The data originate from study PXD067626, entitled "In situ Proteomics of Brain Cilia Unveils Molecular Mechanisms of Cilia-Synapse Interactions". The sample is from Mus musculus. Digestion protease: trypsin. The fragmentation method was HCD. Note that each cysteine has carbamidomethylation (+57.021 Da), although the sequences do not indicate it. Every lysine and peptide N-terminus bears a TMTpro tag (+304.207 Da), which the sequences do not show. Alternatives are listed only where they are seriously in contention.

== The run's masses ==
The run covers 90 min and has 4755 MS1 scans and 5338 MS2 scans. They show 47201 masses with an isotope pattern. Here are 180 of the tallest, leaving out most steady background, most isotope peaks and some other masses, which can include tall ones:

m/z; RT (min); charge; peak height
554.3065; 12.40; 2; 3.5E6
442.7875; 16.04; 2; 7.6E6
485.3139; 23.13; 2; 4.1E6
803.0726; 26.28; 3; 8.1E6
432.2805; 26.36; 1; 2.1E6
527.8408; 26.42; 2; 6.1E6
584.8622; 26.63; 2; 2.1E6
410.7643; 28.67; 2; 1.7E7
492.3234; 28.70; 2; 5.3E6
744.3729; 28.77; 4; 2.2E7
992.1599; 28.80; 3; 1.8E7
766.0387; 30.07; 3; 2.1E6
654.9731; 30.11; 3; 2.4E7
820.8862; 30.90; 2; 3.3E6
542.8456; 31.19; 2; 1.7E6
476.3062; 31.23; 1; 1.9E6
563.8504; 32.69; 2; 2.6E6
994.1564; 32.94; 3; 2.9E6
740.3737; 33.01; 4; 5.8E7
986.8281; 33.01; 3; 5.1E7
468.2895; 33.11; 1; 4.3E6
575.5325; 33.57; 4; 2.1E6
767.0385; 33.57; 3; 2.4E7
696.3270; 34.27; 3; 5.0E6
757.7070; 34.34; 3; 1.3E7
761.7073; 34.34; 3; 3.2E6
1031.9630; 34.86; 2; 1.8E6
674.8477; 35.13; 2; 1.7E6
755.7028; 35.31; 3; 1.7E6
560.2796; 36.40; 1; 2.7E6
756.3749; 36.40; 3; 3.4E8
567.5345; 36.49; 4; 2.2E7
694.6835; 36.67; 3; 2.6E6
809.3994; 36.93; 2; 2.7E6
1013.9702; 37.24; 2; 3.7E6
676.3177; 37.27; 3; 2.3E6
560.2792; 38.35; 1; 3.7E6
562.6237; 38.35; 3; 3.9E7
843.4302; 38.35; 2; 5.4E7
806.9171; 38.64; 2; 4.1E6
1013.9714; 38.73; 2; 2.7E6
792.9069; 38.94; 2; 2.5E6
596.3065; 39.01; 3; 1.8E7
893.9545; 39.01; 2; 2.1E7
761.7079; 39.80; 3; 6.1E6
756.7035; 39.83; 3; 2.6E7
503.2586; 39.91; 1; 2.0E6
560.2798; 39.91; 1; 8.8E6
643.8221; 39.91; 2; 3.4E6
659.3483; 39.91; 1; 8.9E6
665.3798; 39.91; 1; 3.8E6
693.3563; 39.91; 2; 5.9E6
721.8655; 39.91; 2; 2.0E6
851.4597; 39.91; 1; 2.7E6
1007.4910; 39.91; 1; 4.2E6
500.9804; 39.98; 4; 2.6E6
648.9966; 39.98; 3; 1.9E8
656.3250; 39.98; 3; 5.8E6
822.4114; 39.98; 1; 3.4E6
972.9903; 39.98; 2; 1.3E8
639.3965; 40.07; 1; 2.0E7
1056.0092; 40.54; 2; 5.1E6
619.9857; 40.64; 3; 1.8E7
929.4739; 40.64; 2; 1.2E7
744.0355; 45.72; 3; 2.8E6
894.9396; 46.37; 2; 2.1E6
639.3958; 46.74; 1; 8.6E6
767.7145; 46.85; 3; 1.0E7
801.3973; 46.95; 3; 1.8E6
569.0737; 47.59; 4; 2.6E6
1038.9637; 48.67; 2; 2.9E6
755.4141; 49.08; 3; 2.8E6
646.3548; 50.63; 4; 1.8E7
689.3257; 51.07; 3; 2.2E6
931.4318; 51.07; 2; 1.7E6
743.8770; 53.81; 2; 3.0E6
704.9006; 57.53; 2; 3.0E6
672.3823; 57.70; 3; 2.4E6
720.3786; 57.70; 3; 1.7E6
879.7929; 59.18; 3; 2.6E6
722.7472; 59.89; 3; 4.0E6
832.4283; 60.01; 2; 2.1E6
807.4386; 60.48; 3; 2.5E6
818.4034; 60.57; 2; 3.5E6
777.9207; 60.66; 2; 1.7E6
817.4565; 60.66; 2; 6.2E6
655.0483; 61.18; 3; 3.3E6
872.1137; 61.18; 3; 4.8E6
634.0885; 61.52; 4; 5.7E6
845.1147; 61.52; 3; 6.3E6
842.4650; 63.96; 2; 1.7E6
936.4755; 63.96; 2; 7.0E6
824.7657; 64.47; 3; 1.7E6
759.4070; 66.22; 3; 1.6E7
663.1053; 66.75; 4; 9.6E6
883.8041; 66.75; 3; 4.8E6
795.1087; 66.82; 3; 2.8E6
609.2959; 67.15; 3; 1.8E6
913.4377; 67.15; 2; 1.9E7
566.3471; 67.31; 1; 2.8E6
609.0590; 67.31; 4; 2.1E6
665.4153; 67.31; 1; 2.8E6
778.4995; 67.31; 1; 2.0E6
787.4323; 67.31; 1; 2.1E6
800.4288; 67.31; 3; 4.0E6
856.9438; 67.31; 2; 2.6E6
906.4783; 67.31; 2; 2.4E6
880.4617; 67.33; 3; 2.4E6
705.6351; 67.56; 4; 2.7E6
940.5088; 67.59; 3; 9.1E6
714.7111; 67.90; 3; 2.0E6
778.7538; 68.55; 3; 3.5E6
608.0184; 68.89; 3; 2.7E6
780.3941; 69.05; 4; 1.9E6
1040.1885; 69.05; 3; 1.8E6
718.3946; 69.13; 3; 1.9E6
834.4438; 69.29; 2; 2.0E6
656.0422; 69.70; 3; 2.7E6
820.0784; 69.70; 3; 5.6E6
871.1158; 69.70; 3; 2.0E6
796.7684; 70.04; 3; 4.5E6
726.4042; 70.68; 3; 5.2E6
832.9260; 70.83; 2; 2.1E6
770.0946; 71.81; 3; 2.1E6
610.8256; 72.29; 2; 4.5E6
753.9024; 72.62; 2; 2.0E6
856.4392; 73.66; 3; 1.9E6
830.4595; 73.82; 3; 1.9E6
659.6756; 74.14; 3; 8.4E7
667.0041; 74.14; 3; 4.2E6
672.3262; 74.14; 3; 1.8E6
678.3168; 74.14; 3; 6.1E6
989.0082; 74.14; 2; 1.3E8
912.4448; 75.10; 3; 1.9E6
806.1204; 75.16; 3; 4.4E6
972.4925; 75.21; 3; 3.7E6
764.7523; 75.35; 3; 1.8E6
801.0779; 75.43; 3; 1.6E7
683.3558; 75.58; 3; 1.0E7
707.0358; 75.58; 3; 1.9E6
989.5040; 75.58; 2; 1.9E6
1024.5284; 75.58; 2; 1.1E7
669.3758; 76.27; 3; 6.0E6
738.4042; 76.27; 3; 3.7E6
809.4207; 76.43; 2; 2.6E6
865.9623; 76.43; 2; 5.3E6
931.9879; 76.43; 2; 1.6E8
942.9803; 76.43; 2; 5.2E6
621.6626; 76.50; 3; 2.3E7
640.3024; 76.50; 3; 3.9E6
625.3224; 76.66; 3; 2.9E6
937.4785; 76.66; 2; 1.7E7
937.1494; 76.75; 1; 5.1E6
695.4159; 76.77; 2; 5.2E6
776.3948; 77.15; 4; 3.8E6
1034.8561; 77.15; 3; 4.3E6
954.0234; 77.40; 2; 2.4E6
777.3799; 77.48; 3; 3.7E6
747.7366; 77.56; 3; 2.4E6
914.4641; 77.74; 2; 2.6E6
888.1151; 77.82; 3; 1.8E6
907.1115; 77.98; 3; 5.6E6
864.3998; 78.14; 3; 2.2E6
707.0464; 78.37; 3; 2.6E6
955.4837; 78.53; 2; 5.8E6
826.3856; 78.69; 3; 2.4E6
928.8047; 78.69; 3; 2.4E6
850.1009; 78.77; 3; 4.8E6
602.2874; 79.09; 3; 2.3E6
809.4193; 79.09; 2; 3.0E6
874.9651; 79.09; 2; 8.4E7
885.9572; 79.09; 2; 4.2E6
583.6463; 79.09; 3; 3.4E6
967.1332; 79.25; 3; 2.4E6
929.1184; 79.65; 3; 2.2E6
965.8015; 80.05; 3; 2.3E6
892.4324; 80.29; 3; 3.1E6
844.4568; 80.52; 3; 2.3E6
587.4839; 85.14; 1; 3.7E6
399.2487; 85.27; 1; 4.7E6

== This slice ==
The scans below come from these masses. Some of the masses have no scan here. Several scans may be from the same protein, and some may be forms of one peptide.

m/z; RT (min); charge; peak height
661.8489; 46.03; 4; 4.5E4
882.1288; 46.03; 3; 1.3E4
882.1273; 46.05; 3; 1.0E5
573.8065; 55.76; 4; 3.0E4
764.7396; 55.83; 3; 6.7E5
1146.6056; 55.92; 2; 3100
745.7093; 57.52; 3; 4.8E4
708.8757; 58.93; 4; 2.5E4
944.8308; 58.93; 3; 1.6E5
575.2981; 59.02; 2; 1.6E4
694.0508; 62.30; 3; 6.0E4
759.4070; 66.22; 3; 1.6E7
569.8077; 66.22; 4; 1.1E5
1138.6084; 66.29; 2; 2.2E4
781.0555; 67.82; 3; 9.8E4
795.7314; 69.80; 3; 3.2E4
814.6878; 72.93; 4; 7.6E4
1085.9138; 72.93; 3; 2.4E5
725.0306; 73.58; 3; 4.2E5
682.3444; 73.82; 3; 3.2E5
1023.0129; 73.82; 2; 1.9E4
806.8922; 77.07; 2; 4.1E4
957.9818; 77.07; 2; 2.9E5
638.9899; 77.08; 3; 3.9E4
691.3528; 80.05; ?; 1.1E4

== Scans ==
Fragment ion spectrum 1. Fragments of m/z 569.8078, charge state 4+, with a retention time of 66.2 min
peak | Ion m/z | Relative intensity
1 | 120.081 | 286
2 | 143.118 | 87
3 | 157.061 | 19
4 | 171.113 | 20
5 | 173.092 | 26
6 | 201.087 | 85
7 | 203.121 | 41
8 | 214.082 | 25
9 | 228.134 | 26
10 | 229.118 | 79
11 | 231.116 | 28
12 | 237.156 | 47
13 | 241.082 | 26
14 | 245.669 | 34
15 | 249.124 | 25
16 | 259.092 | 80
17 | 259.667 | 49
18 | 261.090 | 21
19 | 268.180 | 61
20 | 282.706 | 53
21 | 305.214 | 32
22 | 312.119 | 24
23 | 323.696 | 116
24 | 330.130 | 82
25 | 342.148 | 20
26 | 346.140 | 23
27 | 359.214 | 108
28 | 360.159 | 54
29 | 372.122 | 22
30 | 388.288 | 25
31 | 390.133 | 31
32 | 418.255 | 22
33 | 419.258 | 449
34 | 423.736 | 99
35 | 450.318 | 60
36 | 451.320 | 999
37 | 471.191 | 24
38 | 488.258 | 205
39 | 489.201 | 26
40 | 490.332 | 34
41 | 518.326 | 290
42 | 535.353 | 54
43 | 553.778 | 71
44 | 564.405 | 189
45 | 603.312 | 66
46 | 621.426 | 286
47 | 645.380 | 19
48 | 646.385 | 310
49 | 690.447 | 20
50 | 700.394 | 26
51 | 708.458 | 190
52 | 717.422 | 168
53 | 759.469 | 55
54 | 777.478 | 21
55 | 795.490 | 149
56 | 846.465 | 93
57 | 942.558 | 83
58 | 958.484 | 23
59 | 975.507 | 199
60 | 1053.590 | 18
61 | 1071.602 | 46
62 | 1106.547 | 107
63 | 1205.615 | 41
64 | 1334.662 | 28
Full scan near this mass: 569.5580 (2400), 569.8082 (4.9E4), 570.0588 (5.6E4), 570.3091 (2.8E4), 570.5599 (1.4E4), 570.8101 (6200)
Call: NVQAEEMVEFSSGLK 0.99
Ions assigned:
451.320 y1
564.405 y2
282.706 y2²⁺
621.426 y3
708.458 y4
795.490 y5
942.558 y6
1071.602 y7
419.258 b1
518.326 b2
646.385 b3
717.422 b4
846.465 b5
975.507 b6
1106.547 b7
1205.615 b8
1334.662 b9
690.447 y4-H2O
777.478 y5-H2O
1053.590 y7-H2O
700.394 b4-NH3
958.484 b6-NH3
490.332 a2
143.118 GL-CO internal
171.113 GL internal
173.092 AE-CO internal
201.087 AE internal
203.121 MV-CO internal
228.134 VQ internal
229.118 VE internal
231.116 MV internal
241.082 EE-H2O internal
259.092 EE internal
261.090 EM internal
312.119 AEE-H2O internal
330.130 AEE internal
342.148 EMV-H2O internal
360.159 EMV internal
372.122 EEM-H2O internal
390.133 EEM internal
489.201 EEMV internal
120.081 imm F
305.214 whole tag

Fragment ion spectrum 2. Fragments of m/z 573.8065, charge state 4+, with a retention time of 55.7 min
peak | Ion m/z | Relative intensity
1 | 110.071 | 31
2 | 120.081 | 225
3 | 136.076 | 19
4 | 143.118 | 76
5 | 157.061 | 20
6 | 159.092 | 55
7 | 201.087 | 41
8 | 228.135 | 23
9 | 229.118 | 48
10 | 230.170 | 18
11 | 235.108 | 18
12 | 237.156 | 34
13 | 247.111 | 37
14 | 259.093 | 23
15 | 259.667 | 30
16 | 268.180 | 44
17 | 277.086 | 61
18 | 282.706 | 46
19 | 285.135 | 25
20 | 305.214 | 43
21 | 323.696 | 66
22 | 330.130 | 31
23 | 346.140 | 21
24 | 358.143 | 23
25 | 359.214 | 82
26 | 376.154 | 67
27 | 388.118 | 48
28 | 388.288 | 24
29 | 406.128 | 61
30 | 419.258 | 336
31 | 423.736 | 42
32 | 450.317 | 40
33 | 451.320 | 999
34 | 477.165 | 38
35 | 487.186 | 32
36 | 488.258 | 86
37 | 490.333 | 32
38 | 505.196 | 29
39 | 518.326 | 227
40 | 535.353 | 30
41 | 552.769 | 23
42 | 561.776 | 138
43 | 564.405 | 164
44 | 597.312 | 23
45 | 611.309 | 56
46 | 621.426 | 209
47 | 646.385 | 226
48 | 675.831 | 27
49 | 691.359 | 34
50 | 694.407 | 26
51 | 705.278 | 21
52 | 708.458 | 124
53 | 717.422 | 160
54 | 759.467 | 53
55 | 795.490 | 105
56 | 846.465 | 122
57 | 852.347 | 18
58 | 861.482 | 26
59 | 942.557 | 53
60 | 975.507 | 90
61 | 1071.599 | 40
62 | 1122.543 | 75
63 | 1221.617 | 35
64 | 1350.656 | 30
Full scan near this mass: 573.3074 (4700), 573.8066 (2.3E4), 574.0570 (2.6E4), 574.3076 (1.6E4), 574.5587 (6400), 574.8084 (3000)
Compared with scan 1, the neutral mass is about 15.99 Da heavier. Recurring here: scan 1's y1, y2, y2²⁺, y3, y4, y5, y6 and y7. Moved by the same mass: that scan's b7 to 1122.543, b8 to 1221.617, b9 to 1350.656.
Call: NVQAEEM[+15.9949]VEFSSGLK 0.99
Ions assigned:
451.320 y1
564.405 y2
282.706 y2²⁺
621.426 y3
708.458 y4
795.490 y5
942.557 y6
1071.599 y7
419.258 b1
518.326 b2
646.385 b3
717.422 b4
846.465 b5
975.507 b6
1122.543 b7
1221.617 b8
1350.656 b9
490.333 a2
201.087 AE internal
228.135 VQ internal
229.118 VE internal
235.108 FS internal
247.111 M[+15.9949]V internal
259.093 EE internal
277.086 EM[+15.9949] internal
330.130 AEE internal
358.143 EM[+15.9949]V-H2O internal
376.154 EM[+15.9949]V internal
388.118 EEM[+15.9949]-H2O internal
406.128 EEM[+15.9949] internal
477.165 AEEM[+15.9949] internal
505.196 EEM[+15.9949]V internal
120.081 imm F
305.214 whole tag

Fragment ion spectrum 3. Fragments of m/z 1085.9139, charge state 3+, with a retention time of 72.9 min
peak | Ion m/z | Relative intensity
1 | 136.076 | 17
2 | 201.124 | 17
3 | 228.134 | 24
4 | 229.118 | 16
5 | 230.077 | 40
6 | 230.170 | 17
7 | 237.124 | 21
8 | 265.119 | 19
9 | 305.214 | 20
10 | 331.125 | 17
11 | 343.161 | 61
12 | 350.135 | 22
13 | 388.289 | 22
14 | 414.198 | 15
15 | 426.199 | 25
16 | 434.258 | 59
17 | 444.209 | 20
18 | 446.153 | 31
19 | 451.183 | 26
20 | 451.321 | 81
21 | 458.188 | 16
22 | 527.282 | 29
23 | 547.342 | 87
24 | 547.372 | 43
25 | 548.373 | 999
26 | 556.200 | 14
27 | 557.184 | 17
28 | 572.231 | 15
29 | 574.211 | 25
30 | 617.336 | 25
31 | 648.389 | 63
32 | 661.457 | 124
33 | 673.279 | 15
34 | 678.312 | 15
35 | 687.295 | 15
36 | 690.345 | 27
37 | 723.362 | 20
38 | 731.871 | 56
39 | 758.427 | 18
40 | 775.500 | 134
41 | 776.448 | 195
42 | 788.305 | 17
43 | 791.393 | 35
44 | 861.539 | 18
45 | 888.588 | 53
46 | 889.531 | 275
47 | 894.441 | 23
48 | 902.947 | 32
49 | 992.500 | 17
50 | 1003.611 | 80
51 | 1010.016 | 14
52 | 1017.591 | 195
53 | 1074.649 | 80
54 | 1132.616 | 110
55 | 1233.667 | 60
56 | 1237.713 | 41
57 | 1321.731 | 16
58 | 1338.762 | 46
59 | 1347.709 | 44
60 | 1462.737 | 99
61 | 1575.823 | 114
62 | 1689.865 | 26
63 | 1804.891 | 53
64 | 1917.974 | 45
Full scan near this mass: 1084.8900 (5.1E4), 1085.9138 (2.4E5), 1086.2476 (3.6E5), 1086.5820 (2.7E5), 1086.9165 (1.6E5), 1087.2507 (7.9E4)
Call: EITQIQDTNDINDITYADLNLPK 0.99
Ions assigned:
451.321 y1
548.373 y2
661.457 y3
775.500 y4
888.588 y5
1003.611 y6
1074.649 y7
1237.713 y8
1338.762 y9
434.258 b1
547.342 b2
648.389 b3
776.448 b4
889.531 b5
1017.591 b6
1132.616 b7
1233.667 b8
1347.709 b9
1462.737 b10
1575.823 b11
1689.865 b12
1804.891 b13
1917.974 b14
1321.731 y9-NH3
861.539 a5
201.124 DI-CO internal
228.134 IN internal
229.118 DI internal
230.077 ND internal
237.124 TY-CO internal
265.119 TY internal
331.125 DTN internal
343.161 NDI internal
350.135 YAD internal
414.198 ADLN internal
444.209 TNDI internal
446.153 DTND internal
451.183 TYAD internal
458.188 DIND internal
136.076 imm Y
305.214 whole tag

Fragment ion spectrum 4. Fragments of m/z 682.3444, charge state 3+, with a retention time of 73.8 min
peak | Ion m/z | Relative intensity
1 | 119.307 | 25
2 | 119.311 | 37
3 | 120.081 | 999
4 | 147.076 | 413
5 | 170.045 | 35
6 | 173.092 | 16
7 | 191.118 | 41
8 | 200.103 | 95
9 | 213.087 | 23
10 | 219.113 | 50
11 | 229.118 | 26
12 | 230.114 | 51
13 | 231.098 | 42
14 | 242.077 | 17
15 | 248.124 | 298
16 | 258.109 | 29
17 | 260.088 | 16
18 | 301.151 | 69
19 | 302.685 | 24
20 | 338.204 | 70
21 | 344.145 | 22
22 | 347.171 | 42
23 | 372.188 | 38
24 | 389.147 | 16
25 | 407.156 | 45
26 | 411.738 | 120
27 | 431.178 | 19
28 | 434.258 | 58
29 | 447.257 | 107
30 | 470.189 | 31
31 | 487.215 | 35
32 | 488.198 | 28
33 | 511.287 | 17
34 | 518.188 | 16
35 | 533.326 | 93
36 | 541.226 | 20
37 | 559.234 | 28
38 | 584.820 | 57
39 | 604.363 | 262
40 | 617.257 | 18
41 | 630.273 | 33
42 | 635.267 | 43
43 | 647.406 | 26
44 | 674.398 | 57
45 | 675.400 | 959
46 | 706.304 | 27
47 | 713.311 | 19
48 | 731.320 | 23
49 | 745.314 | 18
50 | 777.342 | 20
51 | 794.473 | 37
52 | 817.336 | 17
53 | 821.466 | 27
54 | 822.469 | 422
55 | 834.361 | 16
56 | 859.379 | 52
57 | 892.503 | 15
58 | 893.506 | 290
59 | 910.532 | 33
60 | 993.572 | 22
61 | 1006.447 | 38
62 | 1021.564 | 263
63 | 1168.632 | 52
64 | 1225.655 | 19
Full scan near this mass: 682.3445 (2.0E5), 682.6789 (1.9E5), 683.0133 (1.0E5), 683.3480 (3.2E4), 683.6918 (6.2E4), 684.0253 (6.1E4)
Call: EVAAFAQFGSDLDAATQ 0.99
Ions assigned:
147.076 y1
248.124 y2
434.258 b1
533.326 b2
604.363 b3
675.400 b4
822.469 b5
893.506 b6
1021.564 b7
1168.632 b8
1225.655 b9
230.114 y2-H2O
231.098 y2-NH3
301.151 y3-H2O
372.188 y4-H2O
487.215 y5-H2O
488.198 y5-NH3
859.379 y9-H2O
1006.447 y10-H2O
647.406 a4
794.473 a5
993.572 a7
173.092 AT internal
191.118 AF-CO internal
200.103 AQ internal
219.113 AF internal
229.118 DL internal
242.077 GSD-H2O internal
258.109 DAA internal
260.088 GSD internal
344.145 DLD internal
347.171 FAQ internal
407.156 FGSD internal
431.178 SDLD internal
120.081 imm F

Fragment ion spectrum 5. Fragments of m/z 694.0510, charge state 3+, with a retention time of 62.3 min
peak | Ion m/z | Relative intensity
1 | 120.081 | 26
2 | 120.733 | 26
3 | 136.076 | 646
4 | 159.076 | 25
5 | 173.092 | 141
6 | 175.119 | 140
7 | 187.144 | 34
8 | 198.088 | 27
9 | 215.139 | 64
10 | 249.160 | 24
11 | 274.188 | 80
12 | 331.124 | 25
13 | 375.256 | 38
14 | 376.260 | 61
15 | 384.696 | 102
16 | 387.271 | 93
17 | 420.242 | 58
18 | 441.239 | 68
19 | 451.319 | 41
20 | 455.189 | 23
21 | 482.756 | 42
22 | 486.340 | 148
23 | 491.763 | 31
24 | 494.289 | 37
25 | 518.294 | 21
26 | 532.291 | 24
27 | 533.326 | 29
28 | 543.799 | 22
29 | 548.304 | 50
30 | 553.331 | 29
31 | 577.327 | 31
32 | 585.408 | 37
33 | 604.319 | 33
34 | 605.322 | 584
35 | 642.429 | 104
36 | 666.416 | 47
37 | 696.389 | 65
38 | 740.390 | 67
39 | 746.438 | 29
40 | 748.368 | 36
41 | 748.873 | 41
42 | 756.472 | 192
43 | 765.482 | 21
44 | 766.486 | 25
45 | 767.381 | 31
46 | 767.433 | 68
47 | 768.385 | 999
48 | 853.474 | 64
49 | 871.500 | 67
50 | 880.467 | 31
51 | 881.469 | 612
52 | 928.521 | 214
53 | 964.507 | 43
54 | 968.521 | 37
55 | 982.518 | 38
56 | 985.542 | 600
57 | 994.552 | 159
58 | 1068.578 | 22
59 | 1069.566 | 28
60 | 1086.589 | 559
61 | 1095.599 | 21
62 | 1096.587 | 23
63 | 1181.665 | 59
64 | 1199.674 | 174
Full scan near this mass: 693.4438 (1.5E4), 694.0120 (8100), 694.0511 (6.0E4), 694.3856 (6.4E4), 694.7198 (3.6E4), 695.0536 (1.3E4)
Call: DGQYLLTGGDNGVVIVR 0.99
Ions assigned:
175.119 y1
274.188 y2
387.271 y3
486.340 y4
585.408 y5
642.429 y6
756.472 y7
871.500 y8
928.521 y9
985.542 y10
1086.589 y11
543.799 y11²⁺
1199.674 y12
420.242 b1
605.322 b3
768.385 b4
881.469 b5
994.552 b6
1095.599 b7
968.521 y10-NH3
1068.578 y11-H2O
1069.566 y11-NH3
1181.665 y12-H2O
577.327 a3
740.390 a4
853.474 a5
159.076 TG internal
187.144 LT-CO internal
215.139 LT internal
331.124 TGGD internal
518.294 QYLL internal
136.076 imm Y

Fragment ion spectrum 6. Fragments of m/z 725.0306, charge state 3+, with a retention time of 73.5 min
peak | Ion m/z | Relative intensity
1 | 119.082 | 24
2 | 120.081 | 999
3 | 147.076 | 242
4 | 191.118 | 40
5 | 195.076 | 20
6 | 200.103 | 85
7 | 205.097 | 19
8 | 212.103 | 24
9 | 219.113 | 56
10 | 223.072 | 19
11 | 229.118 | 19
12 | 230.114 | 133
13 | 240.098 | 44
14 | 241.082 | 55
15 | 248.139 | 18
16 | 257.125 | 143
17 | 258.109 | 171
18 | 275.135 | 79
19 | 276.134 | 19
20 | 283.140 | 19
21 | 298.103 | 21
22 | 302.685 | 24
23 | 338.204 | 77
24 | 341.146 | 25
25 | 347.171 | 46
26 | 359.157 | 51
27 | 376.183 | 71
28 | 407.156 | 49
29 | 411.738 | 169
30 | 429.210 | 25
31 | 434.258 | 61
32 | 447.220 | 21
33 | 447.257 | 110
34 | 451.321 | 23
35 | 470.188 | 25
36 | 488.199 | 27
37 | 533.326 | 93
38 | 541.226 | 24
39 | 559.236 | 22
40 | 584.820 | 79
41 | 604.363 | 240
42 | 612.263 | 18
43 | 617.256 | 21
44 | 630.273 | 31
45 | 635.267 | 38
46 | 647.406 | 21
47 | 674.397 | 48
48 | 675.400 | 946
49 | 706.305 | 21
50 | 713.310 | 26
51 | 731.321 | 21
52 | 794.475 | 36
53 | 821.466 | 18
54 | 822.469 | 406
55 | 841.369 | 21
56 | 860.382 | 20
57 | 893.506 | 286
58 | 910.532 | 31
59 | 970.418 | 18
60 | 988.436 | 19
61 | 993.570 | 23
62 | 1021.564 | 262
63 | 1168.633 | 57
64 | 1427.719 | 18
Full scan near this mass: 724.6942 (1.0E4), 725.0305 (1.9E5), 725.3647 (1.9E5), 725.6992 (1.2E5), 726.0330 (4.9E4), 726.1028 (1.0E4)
Relative to scan 4, this peptide measures about 128.06 Da heavier. Recurring here: scan 4's b2, b3, b4, b5, b6, b7, b8 and y1. Moved by the same mass: that scan's y2 to 376.183 (y3 here).
Call: EVAAFAQFGSDLDAATQQ 0.99
Ions assigned:
147.076 y1
275.135 y2
376.183 y3
447.220 y4
434.258 b1
533.326 b2
604.363 b3
675.400 b4
822.469 b5
893.506 b6
1021.564 b7
1168.633 b8
1427.719 b11
257.125 y2-H2O
258.109 y2-NH3
359.157 y3-NH3
429.210 y4-H2O
647.406 a4
794.475 a5
993.570 a7
191.118 AF-CO internal
200.103 AQ internal
205.097 FG internal
212.103 TQ-H2O internal
219.113 AF internal
229.118 DL internal
230.114 TQ internal
248.139 QF-CO internal
276.134 QF internal
347.171 FAQ internal
407.156 FGSD internal
120.081 imm F

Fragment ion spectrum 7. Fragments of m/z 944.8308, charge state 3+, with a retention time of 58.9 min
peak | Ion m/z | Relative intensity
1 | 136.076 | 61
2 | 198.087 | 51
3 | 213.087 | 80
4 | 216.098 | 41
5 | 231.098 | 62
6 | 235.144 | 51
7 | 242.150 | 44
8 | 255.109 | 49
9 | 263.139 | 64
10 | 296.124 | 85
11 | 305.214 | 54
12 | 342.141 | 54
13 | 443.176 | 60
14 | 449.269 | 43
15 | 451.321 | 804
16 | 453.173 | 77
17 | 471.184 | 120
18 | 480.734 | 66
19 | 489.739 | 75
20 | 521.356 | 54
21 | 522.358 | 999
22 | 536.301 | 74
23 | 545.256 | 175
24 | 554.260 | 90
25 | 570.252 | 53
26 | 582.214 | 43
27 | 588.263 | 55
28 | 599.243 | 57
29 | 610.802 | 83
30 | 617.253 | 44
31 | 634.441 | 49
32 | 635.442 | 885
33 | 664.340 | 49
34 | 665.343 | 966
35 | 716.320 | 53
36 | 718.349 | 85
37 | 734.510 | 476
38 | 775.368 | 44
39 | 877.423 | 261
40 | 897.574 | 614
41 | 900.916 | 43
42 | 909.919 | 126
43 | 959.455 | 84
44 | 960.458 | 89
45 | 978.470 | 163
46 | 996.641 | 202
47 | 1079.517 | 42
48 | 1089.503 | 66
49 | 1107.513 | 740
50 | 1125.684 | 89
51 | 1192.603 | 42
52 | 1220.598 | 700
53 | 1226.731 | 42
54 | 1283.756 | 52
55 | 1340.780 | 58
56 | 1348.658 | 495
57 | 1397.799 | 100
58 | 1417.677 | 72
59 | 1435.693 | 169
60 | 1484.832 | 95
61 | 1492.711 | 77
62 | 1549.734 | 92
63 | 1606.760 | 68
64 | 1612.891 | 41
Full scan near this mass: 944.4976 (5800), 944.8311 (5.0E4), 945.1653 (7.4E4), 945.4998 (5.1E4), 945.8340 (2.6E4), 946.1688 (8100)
Call: GSSEPDTEIQSGGGTEVYVLAK 0.99
Ions assigned:
451.321 y1
522.358 y2
635.442 y3
734.510 y4
897.574 y5
996.641 y6
1125.684 y7
1226.731 y8
1283.756 y9
1340.780 y10
1397.799 y11
1484.832 y12
1612.891 y13
1192.603 y20²⁺
449.269 b2
536.301 b3
665.343 b4
877.423 b6
978.470 b7
1107.513 b8
1220.598 b9
1348.658 b10
1435.693 b11
1492.711 b12
1549.734 b13
1606.760 b14
960.458 b7-H2O
1089.503 b8-H2O
1417.677 b11-H2O
1079.517 a8
198.087 QS-H2O internal
213.087 PD internal
216.098 QS internal
231.098 TE internal
235.144 VY-CO internal
242.150 IQ internal
263.139 VY internal
443.176 EPDT internal
136.076 imm Y
305.214 whole tag

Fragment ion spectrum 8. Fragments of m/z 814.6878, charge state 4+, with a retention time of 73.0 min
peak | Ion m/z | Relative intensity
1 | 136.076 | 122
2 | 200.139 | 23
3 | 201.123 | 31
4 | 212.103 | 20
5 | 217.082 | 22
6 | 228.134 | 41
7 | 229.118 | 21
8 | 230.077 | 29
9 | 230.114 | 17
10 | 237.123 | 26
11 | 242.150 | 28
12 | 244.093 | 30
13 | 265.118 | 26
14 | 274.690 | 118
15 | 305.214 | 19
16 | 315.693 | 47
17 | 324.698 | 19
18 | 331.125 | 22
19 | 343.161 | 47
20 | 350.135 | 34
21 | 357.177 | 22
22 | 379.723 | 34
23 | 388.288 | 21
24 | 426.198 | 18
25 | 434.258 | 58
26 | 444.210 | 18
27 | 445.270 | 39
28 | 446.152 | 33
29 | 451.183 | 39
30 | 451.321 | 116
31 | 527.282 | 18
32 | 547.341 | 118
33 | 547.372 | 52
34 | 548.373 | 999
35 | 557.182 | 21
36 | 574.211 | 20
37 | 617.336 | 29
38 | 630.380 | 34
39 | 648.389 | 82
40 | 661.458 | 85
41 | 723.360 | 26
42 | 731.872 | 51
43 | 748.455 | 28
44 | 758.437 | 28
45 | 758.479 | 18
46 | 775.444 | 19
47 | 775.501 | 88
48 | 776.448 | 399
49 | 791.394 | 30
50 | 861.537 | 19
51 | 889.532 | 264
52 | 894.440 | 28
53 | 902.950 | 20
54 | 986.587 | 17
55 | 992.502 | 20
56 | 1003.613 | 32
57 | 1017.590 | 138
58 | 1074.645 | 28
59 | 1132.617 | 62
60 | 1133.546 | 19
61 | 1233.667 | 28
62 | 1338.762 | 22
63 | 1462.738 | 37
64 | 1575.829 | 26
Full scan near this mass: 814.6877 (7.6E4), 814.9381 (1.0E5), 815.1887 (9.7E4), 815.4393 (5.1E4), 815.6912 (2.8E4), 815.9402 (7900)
Same neutral mass as scan 3, at another charge and at about the same time. The peaks in common include scan 3's b11, y1, y2, y3, y4, y6, y7 and y9.
Call: EITQIQDTNDINDITYADLNLPK 0.99
Ions assigned:
451.321 y1
548.373 y2
274.690 y2²⁺
661.458 y3
775.501 y4
1003.613 y6
1074.645 y7
1338.762 y9
434.258 b1
547.341 b2
648.389 b3
776.448 b4
889.532 b5
1017.590 b6
1132.617 b7
1233.667 b8
1462.738 b10
1575.829 b11
758.479 y4-NH3
986.587 y6-NH3
630.380 b3-H2O
758.437 b4-H2O
748.455 a4
861.537 a5
200.139 IN-CO internal
201.123 DI-CO internal
212.103 TQ-H2O internal
217.082 DT internal
228.134 IN internal
229.118 DI internal
230.077 ND internal
230.114 TQ internal
237.123 TY-CO internal
242.150 QI internal
244.093 QD internal
265.118 TY internal
331.125 DTN internal
343.161 NDI internal
350.135 YAD internal
357.177 IQD internal
444.210 TNDI internal
446.152 DTND internal
451.183 TYAD internal
136.076 imm Y
305.214 whole tag

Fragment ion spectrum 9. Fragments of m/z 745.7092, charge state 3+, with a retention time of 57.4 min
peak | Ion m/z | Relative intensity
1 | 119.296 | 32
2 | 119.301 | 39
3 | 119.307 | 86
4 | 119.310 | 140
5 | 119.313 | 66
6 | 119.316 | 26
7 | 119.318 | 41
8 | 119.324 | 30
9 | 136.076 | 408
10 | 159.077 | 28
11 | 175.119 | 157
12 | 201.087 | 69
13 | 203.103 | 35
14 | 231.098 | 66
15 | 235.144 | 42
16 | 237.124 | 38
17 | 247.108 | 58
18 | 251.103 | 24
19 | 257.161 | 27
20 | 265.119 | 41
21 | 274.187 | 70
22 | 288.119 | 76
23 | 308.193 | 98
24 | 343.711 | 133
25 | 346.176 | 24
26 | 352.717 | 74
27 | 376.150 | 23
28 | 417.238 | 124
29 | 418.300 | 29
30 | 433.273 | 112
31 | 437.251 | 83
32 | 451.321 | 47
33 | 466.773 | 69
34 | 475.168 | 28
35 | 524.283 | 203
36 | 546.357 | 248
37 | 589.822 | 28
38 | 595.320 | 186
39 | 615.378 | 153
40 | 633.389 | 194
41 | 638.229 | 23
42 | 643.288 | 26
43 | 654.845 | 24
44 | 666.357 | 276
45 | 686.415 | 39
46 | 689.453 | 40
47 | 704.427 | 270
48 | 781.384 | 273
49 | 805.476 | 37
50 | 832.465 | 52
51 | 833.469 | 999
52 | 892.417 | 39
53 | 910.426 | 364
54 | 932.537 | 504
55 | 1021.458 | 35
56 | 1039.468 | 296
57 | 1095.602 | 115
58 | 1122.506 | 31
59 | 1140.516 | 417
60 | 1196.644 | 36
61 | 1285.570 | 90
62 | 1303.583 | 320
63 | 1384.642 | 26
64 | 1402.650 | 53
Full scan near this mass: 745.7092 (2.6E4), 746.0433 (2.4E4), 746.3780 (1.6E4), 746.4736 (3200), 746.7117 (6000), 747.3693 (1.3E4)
Call: GAISAEVYTEEDAASYVR 0.99
Ions assigned:
175.119 y1
274.187 y2
437.251 y3
524.283 y4
595.320 y5
666.357 y6
781.384 y7
910.426 y8
1039.468 y9
1140.516 y10
1303.583 y11
1402.650 y12
433.273 b2
546.357 b3
633.389 b4
704.427 b5
833.469 b6
932.537 b7
1095.602 b8
1196.644 b9
257.161 y2-NH3
892.417 y8-H2O
1021.458 y9-H2O
1122.506 y10-H2O
1285.570 y11-H2O
643.288 y11-H2O²⁺
1384.642 y12-H2O
615.378 b4-H2O
686.415 b5-H2O
805.476 a6
159.077 SA internal
201.087 AE internal
203.103 TE-CO internal
231.098 TE internal
237.124 YT-CO internal
247.108 YT-H2O internal
251.103 SY internal
265.119 YT internal
288.119 SAE internal
475.168 TEED internal
136.076 imm Y

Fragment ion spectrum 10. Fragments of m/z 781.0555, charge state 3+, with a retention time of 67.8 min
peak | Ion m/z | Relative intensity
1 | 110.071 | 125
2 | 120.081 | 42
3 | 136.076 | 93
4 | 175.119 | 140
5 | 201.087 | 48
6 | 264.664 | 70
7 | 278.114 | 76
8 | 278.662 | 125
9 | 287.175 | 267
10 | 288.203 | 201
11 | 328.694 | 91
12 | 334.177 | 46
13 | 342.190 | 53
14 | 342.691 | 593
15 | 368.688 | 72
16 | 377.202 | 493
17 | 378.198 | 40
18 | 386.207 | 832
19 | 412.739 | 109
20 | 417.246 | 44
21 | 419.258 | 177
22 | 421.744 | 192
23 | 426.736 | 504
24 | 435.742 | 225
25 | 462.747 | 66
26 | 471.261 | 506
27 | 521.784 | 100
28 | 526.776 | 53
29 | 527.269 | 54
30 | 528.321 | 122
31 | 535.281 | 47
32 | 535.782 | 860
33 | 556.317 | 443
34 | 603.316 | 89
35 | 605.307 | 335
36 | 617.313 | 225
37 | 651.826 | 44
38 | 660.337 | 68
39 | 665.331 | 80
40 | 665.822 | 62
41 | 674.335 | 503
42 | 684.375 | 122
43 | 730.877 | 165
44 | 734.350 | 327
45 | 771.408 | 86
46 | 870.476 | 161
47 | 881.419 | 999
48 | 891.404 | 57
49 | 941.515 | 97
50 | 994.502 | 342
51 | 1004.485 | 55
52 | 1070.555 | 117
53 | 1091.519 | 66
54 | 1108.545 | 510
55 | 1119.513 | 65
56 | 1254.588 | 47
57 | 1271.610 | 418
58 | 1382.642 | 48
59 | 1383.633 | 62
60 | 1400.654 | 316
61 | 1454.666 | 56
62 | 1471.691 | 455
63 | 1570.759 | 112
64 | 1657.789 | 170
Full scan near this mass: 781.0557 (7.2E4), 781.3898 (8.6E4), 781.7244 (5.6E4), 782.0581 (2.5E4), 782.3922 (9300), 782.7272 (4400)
Call: NHQSVAEYNIFEGMELR 0.99
Ions assigned:
175.119 y1
288.203 y2
417.246 y3
605.307 y5
734.350 y6
881.419 y7
994.502 y8
1108.545 y9
1271.610 y10
1400.654 y11
1471.691 y12
1570.759 y13
1657.789 y14
419.258 b1
556.317 b2
278.662 b2²⁺
684.375 b3
342.691 b3²⁺
771.408 b4
386.207 b4²⁺
870.476 b5
435.742 b5²⁺
941.515 b6
471.261 b6²⁺
1070.555 b7
535.782 b7²⁺
617.313 b8²⁺
674.335 b9²⁺
730.877 b10²⁺
1091.519 y9-NH3
1254.588 y10-NH3
1382.642 y11-H2O
1383.633 y11-NH3
1454.666 y12-NH3
334.177 b3-NH3²⁺
377.202 b4-H2O²⁺
426.736 b5-H2O²⁺
462.747 b6-NH3²⁺
526.776 b7-H2O²⁺
527.269 b7-NH3²⁺
665.331 b9-H2O²⁺
665.822 b9-NH3²⁺
528.321 a2
201.087 AE internal
278.114 YN internal
110.071 imm H
120.081 imm F
136.076 imm Y

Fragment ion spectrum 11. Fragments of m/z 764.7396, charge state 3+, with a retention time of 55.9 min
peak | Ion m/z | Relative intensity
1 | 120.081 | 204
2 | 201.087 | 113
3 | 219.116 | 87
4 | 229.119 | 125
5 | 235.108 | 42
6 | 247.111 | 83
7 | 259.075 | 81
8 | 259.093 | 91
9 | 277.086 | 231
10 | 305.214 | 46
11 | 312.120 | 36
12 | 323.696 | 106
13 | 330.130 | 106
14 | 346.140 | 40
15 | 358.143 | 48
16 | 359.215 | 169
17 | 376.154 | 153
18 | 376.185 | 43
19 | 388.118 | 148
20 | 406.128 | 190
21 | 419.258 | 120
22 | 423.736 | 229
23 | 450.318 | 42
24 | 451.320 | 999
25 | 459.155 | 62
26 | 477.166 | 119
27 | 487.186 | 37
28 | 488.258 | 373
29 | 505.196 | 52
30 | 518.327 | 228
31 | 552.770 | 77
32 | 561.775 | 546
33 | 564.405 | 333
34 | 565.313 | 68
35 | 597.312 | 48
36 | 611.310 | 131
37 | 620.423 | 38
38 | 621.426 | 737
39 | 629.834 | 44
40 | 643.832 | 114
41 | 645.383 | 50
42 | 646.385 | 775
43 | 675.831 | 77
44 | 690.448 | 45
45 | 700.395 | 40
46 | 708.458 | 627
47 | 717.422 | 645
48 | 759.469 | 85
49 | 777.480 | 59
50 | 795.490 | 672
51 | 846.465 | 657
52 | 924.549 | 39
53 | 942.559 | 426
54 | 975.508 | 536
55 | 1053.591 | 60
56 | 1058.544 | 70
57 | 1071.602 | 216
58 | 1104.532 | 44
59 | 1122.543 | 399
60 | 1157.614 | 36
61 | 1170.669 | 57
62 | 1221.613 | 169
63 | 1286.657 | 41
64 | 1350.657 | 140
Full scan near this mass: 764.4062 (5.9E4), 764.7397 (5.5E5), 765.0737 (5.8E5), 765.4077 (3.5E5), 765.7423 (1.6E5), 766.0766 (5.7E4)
Same neutral mass as scan 2, in a different charge state and at about the same time. Shared peaks include that scan's b9, y1, y2, y3, y4, y5, y6 and y7.
Call: NVQAEEM[+15.9949]VEFSSGLK 0.99
Ions assigned:
451.320 y1
564.405 y2
621.426 y3
708.458 y4
795.490 y5
942.559 y6
1071.602 y7
1170.669 y8
419.258 b1
518.327 b2
646.385 b3
717.422 b4
846.465 b5
975.508 b6
1122.543 b7
1221.613 b8
1350.657 b9
690.448 y4-H2O
777.480 y5-H2O
924.549 y6-H2O
1053.591 y7-H2O
700.395 b4-NH3
1058.544 b7-CH4SO
1104.532 b7-H2O
1157.614 b8-CH4SO
1286.657 b9-CH4SO
201.087 AE internal
219.116 M[+15.9949]V-CO internal
229.119 VE internal
235.108 FS internal
247.111 M[+15.9949]V internal
259.075 EM[+15.9949]-H2O internal
259.093 EE internal
277.086 EM[+15.9949] internal
312.120 AEE-H2O internal
330.130 AEE internal
358.143 EM[+15.9949]V-H2O internal
376.154 EM[+15.9949]V internal
376.185 VEF internal
388.118 EEM[+15.9949]-H2O internal
406.128 EEM[+15.9949] internal
477.166 AEEM[+15.9949] internal
505.196 EEM[+15.9949]V internal
120.081 imm F
305.214 whole tag

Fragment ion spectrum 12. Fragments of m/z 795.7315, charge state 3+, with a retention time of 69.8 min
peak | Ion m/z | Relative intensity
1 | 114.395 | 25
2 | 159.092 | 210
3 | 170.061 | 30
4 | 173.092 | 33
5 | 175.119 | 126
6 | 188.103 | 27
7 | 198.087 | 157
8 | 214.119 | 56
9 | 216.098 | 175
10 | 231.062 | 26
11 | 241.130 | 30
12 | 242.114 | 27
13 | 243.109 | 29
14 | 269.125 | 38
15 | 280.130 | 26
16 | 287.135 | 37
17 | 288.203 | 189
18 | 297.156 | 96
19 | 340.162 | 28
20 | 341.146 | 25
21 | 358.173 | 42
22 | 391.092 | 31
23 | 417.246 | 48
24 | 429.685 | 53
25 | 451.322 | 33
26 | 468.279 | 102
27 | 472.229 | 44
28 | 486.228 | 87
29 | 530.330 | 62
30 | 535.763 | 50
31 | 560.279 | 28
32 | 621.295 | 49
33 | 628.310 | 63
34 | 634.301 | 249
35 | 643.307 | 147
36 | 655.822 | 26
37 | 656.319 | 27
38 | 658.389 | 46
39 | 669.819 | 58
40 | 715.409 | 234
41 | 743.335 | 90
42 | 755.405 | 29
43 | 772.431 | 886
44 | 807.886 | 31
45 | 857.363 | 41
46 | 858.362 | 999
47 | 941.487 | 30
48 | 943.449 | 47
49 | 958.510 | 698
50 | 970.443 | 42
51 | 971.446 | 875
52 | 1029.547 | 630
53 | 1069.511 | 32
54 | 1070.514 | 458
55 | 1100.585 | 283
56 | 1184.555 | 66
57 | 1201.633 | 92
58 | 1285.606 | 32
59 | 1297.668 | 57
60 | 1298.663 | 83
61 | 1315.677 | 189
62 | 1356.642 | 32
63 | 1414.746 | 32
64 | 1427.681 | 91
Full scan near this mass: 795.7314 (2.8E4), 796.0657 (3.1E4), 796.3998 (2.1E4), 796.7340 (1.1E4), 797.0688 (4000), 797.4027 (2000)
Call: YCDDIVNTAAWGGQLELR 0.99
Ions assigned:
175.119 y1
288.203 y2
417.246 y3
530.330 y4
658.389 y5
715.409 y6
772.431 y7
958.510 y8
1029.547 y9
1100.585 y10
1201.633 y11
1315.677 y12
1414.746 y13
468.279 b1
628.310 b2
743.335 b3
858.362 b4
971.446 b5
1070.514 b6
1184.555 b7
1285.606 b8
1356.642 b9
1427.681 b10
755.405 y7-NH3
941.487 y8-NH3
1297.668 y12-H2O
943.449 a5
173.092 TA internal
188.103 NT-CO internal
198.087 NT-H2O internal
214.119 VN internal
216.098 NT internal
231.062 DD internal
243.109 GGQ internal
269.125 NTA-H2O internal
287.135 NTA internal
358.173 NTAA internal
391.092 CDD internal
159.092 imm W
1298.663 y12-H2O+i

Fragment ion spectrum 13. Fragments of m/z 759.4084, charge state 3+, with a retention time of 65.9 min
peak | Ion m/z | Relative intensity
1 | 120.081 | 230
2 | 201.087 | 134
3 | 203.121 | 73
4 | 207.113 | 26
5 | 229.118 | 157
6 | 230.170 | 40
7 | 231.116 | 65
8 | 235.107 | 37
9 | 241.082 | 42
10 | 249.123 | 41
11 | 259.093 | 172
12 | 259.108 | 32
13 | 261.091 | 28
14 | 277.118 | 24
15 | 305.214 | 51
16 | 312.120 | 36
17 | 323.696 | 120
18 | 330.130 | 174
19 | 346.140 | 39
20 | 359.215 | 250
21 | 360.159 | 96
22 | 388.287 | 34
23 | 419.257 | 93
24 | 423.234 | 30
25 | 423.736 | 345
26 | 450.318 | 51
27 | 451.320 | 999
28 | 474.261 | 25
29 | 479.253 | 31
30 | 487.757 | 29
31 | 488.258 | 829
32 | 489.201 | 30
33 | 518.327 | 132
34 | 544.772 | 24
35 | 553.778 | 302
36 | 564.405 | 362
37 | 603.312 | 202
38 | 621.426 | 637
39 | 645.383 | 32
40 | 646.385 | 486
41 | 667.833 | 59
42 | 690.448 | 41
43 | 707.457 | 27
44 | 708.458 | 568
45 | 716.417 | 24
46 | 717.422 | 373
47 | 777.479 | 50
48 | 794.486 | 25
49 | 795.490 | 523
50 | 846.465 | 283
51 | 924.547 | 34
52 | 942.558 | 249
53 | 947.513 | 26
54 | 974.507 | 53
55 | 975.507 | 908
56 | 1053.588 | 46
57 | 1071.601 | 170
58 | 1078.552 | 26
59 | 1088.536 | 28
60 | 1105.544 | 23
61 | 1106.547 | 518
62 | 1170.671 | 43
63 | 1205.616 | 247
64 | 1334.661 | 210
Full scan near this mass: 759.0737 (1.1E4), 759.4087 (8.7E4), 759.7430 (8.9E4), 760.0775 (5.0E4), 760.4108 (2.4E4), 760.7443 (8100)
The same neutral mass as scan 1, at another charge and at about the same time. Shared peaks include that scan's b9, y1, y2, y3, y4, y5, y6 and y7.
Call: NVQAEEMVEFSSGLK 0.99
Ions assigned:
451.320 y1
564.405 y2
621.426 y3
708.458 y4
795.490 y5
942.558 y6
1071.601 y7
1170.671 y8
419.257 b1
518.327 b2
646.385 b3
717.422 b4
846.465 b5
975.507 b6
1106.547 b7
1205.616 b8
1334.661 b9
690.448 y4-H2O
777.479 y5-H2O
924.547 y6-H2O
1053.588 y7-H2O
1088.536 b7-H2O
947.513 a6
1078.552 a7
201.087 AE internal
203.121 MV-CO internal
207.113 FS-CO internal
229.118 VE internal
231.116 MV internal
235.107 FS internal
241.082 EE-H2O internal
249.123 EF-CO internal
259.093 EE internal
259.108 EF-H2O internal
261.091 EM internal
277.118 EF internal
312.120 AEE-H2O internal
330.130 AEE internal
360.159 EMV internal
489.201 EEMV internal
120.081 imm F
305.214 whole tag

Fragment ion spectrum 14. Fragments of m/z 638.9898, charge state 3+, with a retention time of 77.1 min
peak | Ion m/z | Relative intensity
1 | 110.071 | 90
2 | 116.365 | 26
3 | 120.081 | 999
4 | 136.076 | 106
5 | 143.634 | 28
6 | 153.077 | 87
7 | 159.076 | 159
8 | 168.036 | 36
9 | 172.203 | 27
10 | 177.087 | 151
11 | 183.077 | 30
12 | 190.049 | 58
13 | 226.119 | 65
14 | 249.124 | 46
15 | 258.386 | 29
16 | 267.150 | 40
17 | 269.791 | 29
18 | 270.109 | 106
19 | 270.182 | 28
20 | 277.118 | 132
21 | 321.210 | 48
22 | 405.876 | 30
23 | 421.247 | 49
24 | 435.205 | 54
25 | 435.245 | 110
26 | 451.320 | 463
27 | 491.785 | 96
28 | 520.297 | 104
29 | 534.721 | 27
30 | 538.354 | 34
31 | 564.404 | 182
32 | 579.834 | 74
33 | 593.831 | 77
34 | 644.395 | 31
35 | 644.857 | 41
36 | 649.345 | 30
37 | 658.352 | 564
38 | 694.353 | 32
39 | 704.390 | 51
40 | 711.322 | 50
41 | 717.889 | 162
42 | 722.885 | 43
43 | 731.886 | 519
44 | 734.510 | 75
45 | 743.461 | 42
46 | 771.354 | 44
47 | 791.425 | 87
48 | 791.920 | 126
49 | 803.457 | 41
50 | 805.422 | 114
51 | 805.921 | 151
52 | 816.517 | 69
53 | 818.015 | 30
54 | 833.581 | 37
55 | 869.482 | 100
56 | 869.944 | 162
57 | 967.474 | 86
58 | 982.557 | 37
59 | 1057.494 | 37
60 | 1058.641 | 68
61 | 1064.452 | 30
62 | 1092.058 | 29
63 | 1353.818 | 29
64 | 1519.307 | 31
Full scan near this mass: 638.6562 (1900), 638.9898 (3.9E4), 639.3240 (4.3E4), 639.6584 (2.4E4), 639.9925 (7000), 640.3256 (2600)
Call: QLADHLGFEFFEAS 0.99
Ions assigned:
177.087 y2
869.482 b5
435.245 b5²⁺
982.557 b6
491.785 b6²⁺
520.297 b7²⁺
593.831 b8²⁺
658.352 b9²⁺
731.886 b10²⁺
805.422 b11²⁺
869.944 b12²⁺
159.076 y2-H2O
649.345 b9-H2O²⁺
722.885 b10-H2O²⁺
249.124 FE-CO internal
277.118 FE internal
110.071 imm H
120.081 imm F
805.921 b11²⁺+i

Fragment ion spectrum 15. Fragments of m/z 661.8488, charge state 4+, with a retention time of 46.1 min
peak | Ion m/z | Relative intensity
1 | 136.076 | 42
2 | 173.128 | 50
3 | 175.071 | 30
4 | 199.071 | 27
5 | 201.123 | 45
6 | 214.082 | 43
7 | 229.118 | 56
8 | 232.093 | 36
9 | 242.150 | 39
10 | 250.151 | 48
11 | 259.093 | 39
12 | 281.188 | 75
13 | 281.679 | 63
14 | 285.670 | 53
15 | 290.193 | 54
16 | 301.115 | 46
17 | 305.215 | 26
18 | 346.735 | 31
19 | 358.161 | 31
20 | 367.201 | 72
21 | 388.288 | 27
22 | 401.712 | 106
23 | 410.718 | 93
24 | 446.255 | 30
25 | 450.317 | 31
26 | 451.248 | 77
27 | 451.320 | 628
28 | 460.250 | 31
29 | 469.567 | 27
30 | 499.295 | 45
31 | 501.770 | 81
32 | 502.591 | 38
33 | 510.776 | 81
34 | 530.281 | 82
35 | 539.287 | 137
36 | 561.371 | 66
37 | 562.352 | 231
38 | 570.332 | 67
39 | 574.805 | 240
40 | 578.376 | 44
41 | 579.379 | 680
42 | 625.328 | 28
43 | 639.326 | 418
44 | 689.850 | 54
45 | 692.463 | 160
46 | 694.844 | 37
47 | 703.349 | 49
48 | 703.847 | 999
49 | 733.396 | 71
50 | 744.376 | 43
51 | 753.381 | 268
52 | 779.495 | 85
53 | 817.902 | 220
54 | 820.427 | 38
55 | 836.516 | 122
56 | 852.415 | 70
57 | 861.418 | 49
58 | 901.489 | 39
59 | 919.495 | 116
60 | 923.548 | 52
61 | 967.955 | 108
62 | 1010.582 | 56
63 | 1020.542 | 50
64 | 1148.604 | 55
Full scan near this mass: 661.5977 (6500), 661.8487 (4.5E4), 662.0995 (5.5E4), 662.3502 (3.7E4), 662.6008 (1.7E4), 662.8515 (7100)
Call: GHAYSVTGAEEVESSGSLQK 0.99
Ions assigned:
451.320 y1
579.379 y2
290.193 y2²⁺
692.463 y3
346.735 y3²⁺
779.495 y4
836.516 y5
923.548 y6
1010.582 y7
499.295 b2
250.151 b2²⁺
570.332 b3
285.670 b3²⁺
733.396 b4
367.201 b4²⁺
820.427 b5
410.718 b5²⁺
919.495 b6
460.250 b6²⁺
1020.542 b7
510.776 b7²⁺
539.287 b8²⁺
1148.604 b9
574.805 b9²⁺
639.326 b10²⁺
703.847 b11²⁺
753.381 b12²⁺
817.902 b13²⁺
861.418 b14²⁺
561.371 y2-H2O
562.352 y2-NH3
281.679 y2-NH3²⁺
401.712 b5-H2O²⁺
901.489 b6-H2O
451.248 b6-H2O²⁺
501.770 b7-H2O²⁺
530.281 b8-H2O²⁺
694.844 b11-H2O²⁺
744.376 b12-H2O²⁺
852.415 b14-H2O²⁺
967.955 b17-H2O²⁺
173.128 VT-CO internal
175.071 SS internal
201.123 VT internal
214.082 SSG-H2O internal
229.118 EV internal
232.093 SSG internal
242.150 LQ internal
259.093 EE internal
358.161 EEV internal
136.076 imm Y
305.215 whole tag

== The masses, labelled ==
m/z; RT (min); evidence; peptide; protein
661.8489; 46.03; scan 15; GHAYSVTGAEEVESSGSLQK; Capn2
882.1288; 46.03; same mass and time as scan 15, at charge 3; GHAYSVTGAEEVESSGSLQK; Capn2
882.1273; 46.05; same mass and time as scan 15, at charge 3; GHAYSVTGAEEVESSGSLQK; Capn2
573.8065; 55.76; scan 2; NVQAEEM[+15.9949]VEFSSGLK; Atp5f1a
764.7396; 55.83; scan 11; NVQAEEM[+15.9949]VEFSSGLK; Atp5f1a
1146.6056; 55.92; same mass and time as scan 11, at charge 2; NVQAEEM[+15.9949]VEFSSGLK; Atp5f1a
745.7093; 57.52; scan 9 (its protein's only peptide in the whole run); GAISAEVYTEEDAASYVR; Prkar1a (rests on one peptide)
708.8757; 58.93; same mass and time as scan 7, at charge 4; GSSEPDTEIQSGGGTEVYVLAK; Sirpa
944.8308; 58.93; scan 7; GSSEPDTEIQSGGGTEVYVLAK; Sirpa
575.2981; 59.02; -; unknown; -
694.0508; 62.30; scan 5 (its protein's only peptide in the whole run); DGQYLLTGGDNGVVIVR; Lrba (rests on one peptide)
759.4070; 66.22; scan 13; NVQAEEMVEFSSGLK; Atp5f1a
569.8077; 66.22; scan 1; NVQAEEMVEFSSGLK; Atp5f1a
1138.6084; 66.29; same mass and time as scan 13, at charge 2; NVQAEEMVEFSSGLK; Atp5f1a
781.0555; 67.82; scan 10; NHQSVAEYNIFEGMELR; Dpysl3
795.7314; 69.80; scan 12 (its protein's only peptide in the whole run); YCDDIVNTAAWGGQLELR; Otud6b (rests on one peptide)
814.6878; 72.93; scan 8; EITQIQDTNDINDITYADLNLPK; a variant or close relative of Sirpa
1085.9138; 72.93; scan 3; EITQIQDTNDINDITYADLNLPK; a variant or close relative of Sirpa
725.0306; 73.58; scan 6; EVAAFAQFGSDLDAATQQ; Atp5f1a
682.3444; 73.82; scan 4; EVAAFAQFGSDLDAATQ; Atp5f1a
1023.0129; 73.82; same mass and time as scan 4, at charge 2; EVAAFAQFGSDLDAATQ; Atp5f1a
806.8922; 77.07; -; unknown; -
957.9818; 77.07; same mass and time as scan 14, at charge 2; QLADHLGFEFFEAS; Rab3a
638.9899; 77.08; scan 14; QLADHLGFEFFEAS; Rab3a
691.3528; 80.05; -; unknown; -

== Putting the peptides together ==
- Scans 1, 2, 4, 6, 11 and 13: 3 peptides of ATP synthase F(1) complex subunit alpha, mitochondrial (Atp5f1a, Q03265). These scans cover residues 89-103 and 442-459 of its 553 residues.
- Scans 3, 7 and 8: 2 peptides of Tyrosine-protein phosphatase non-receptor type substrate 1 (Sirpa, P97797) or of its close relatives.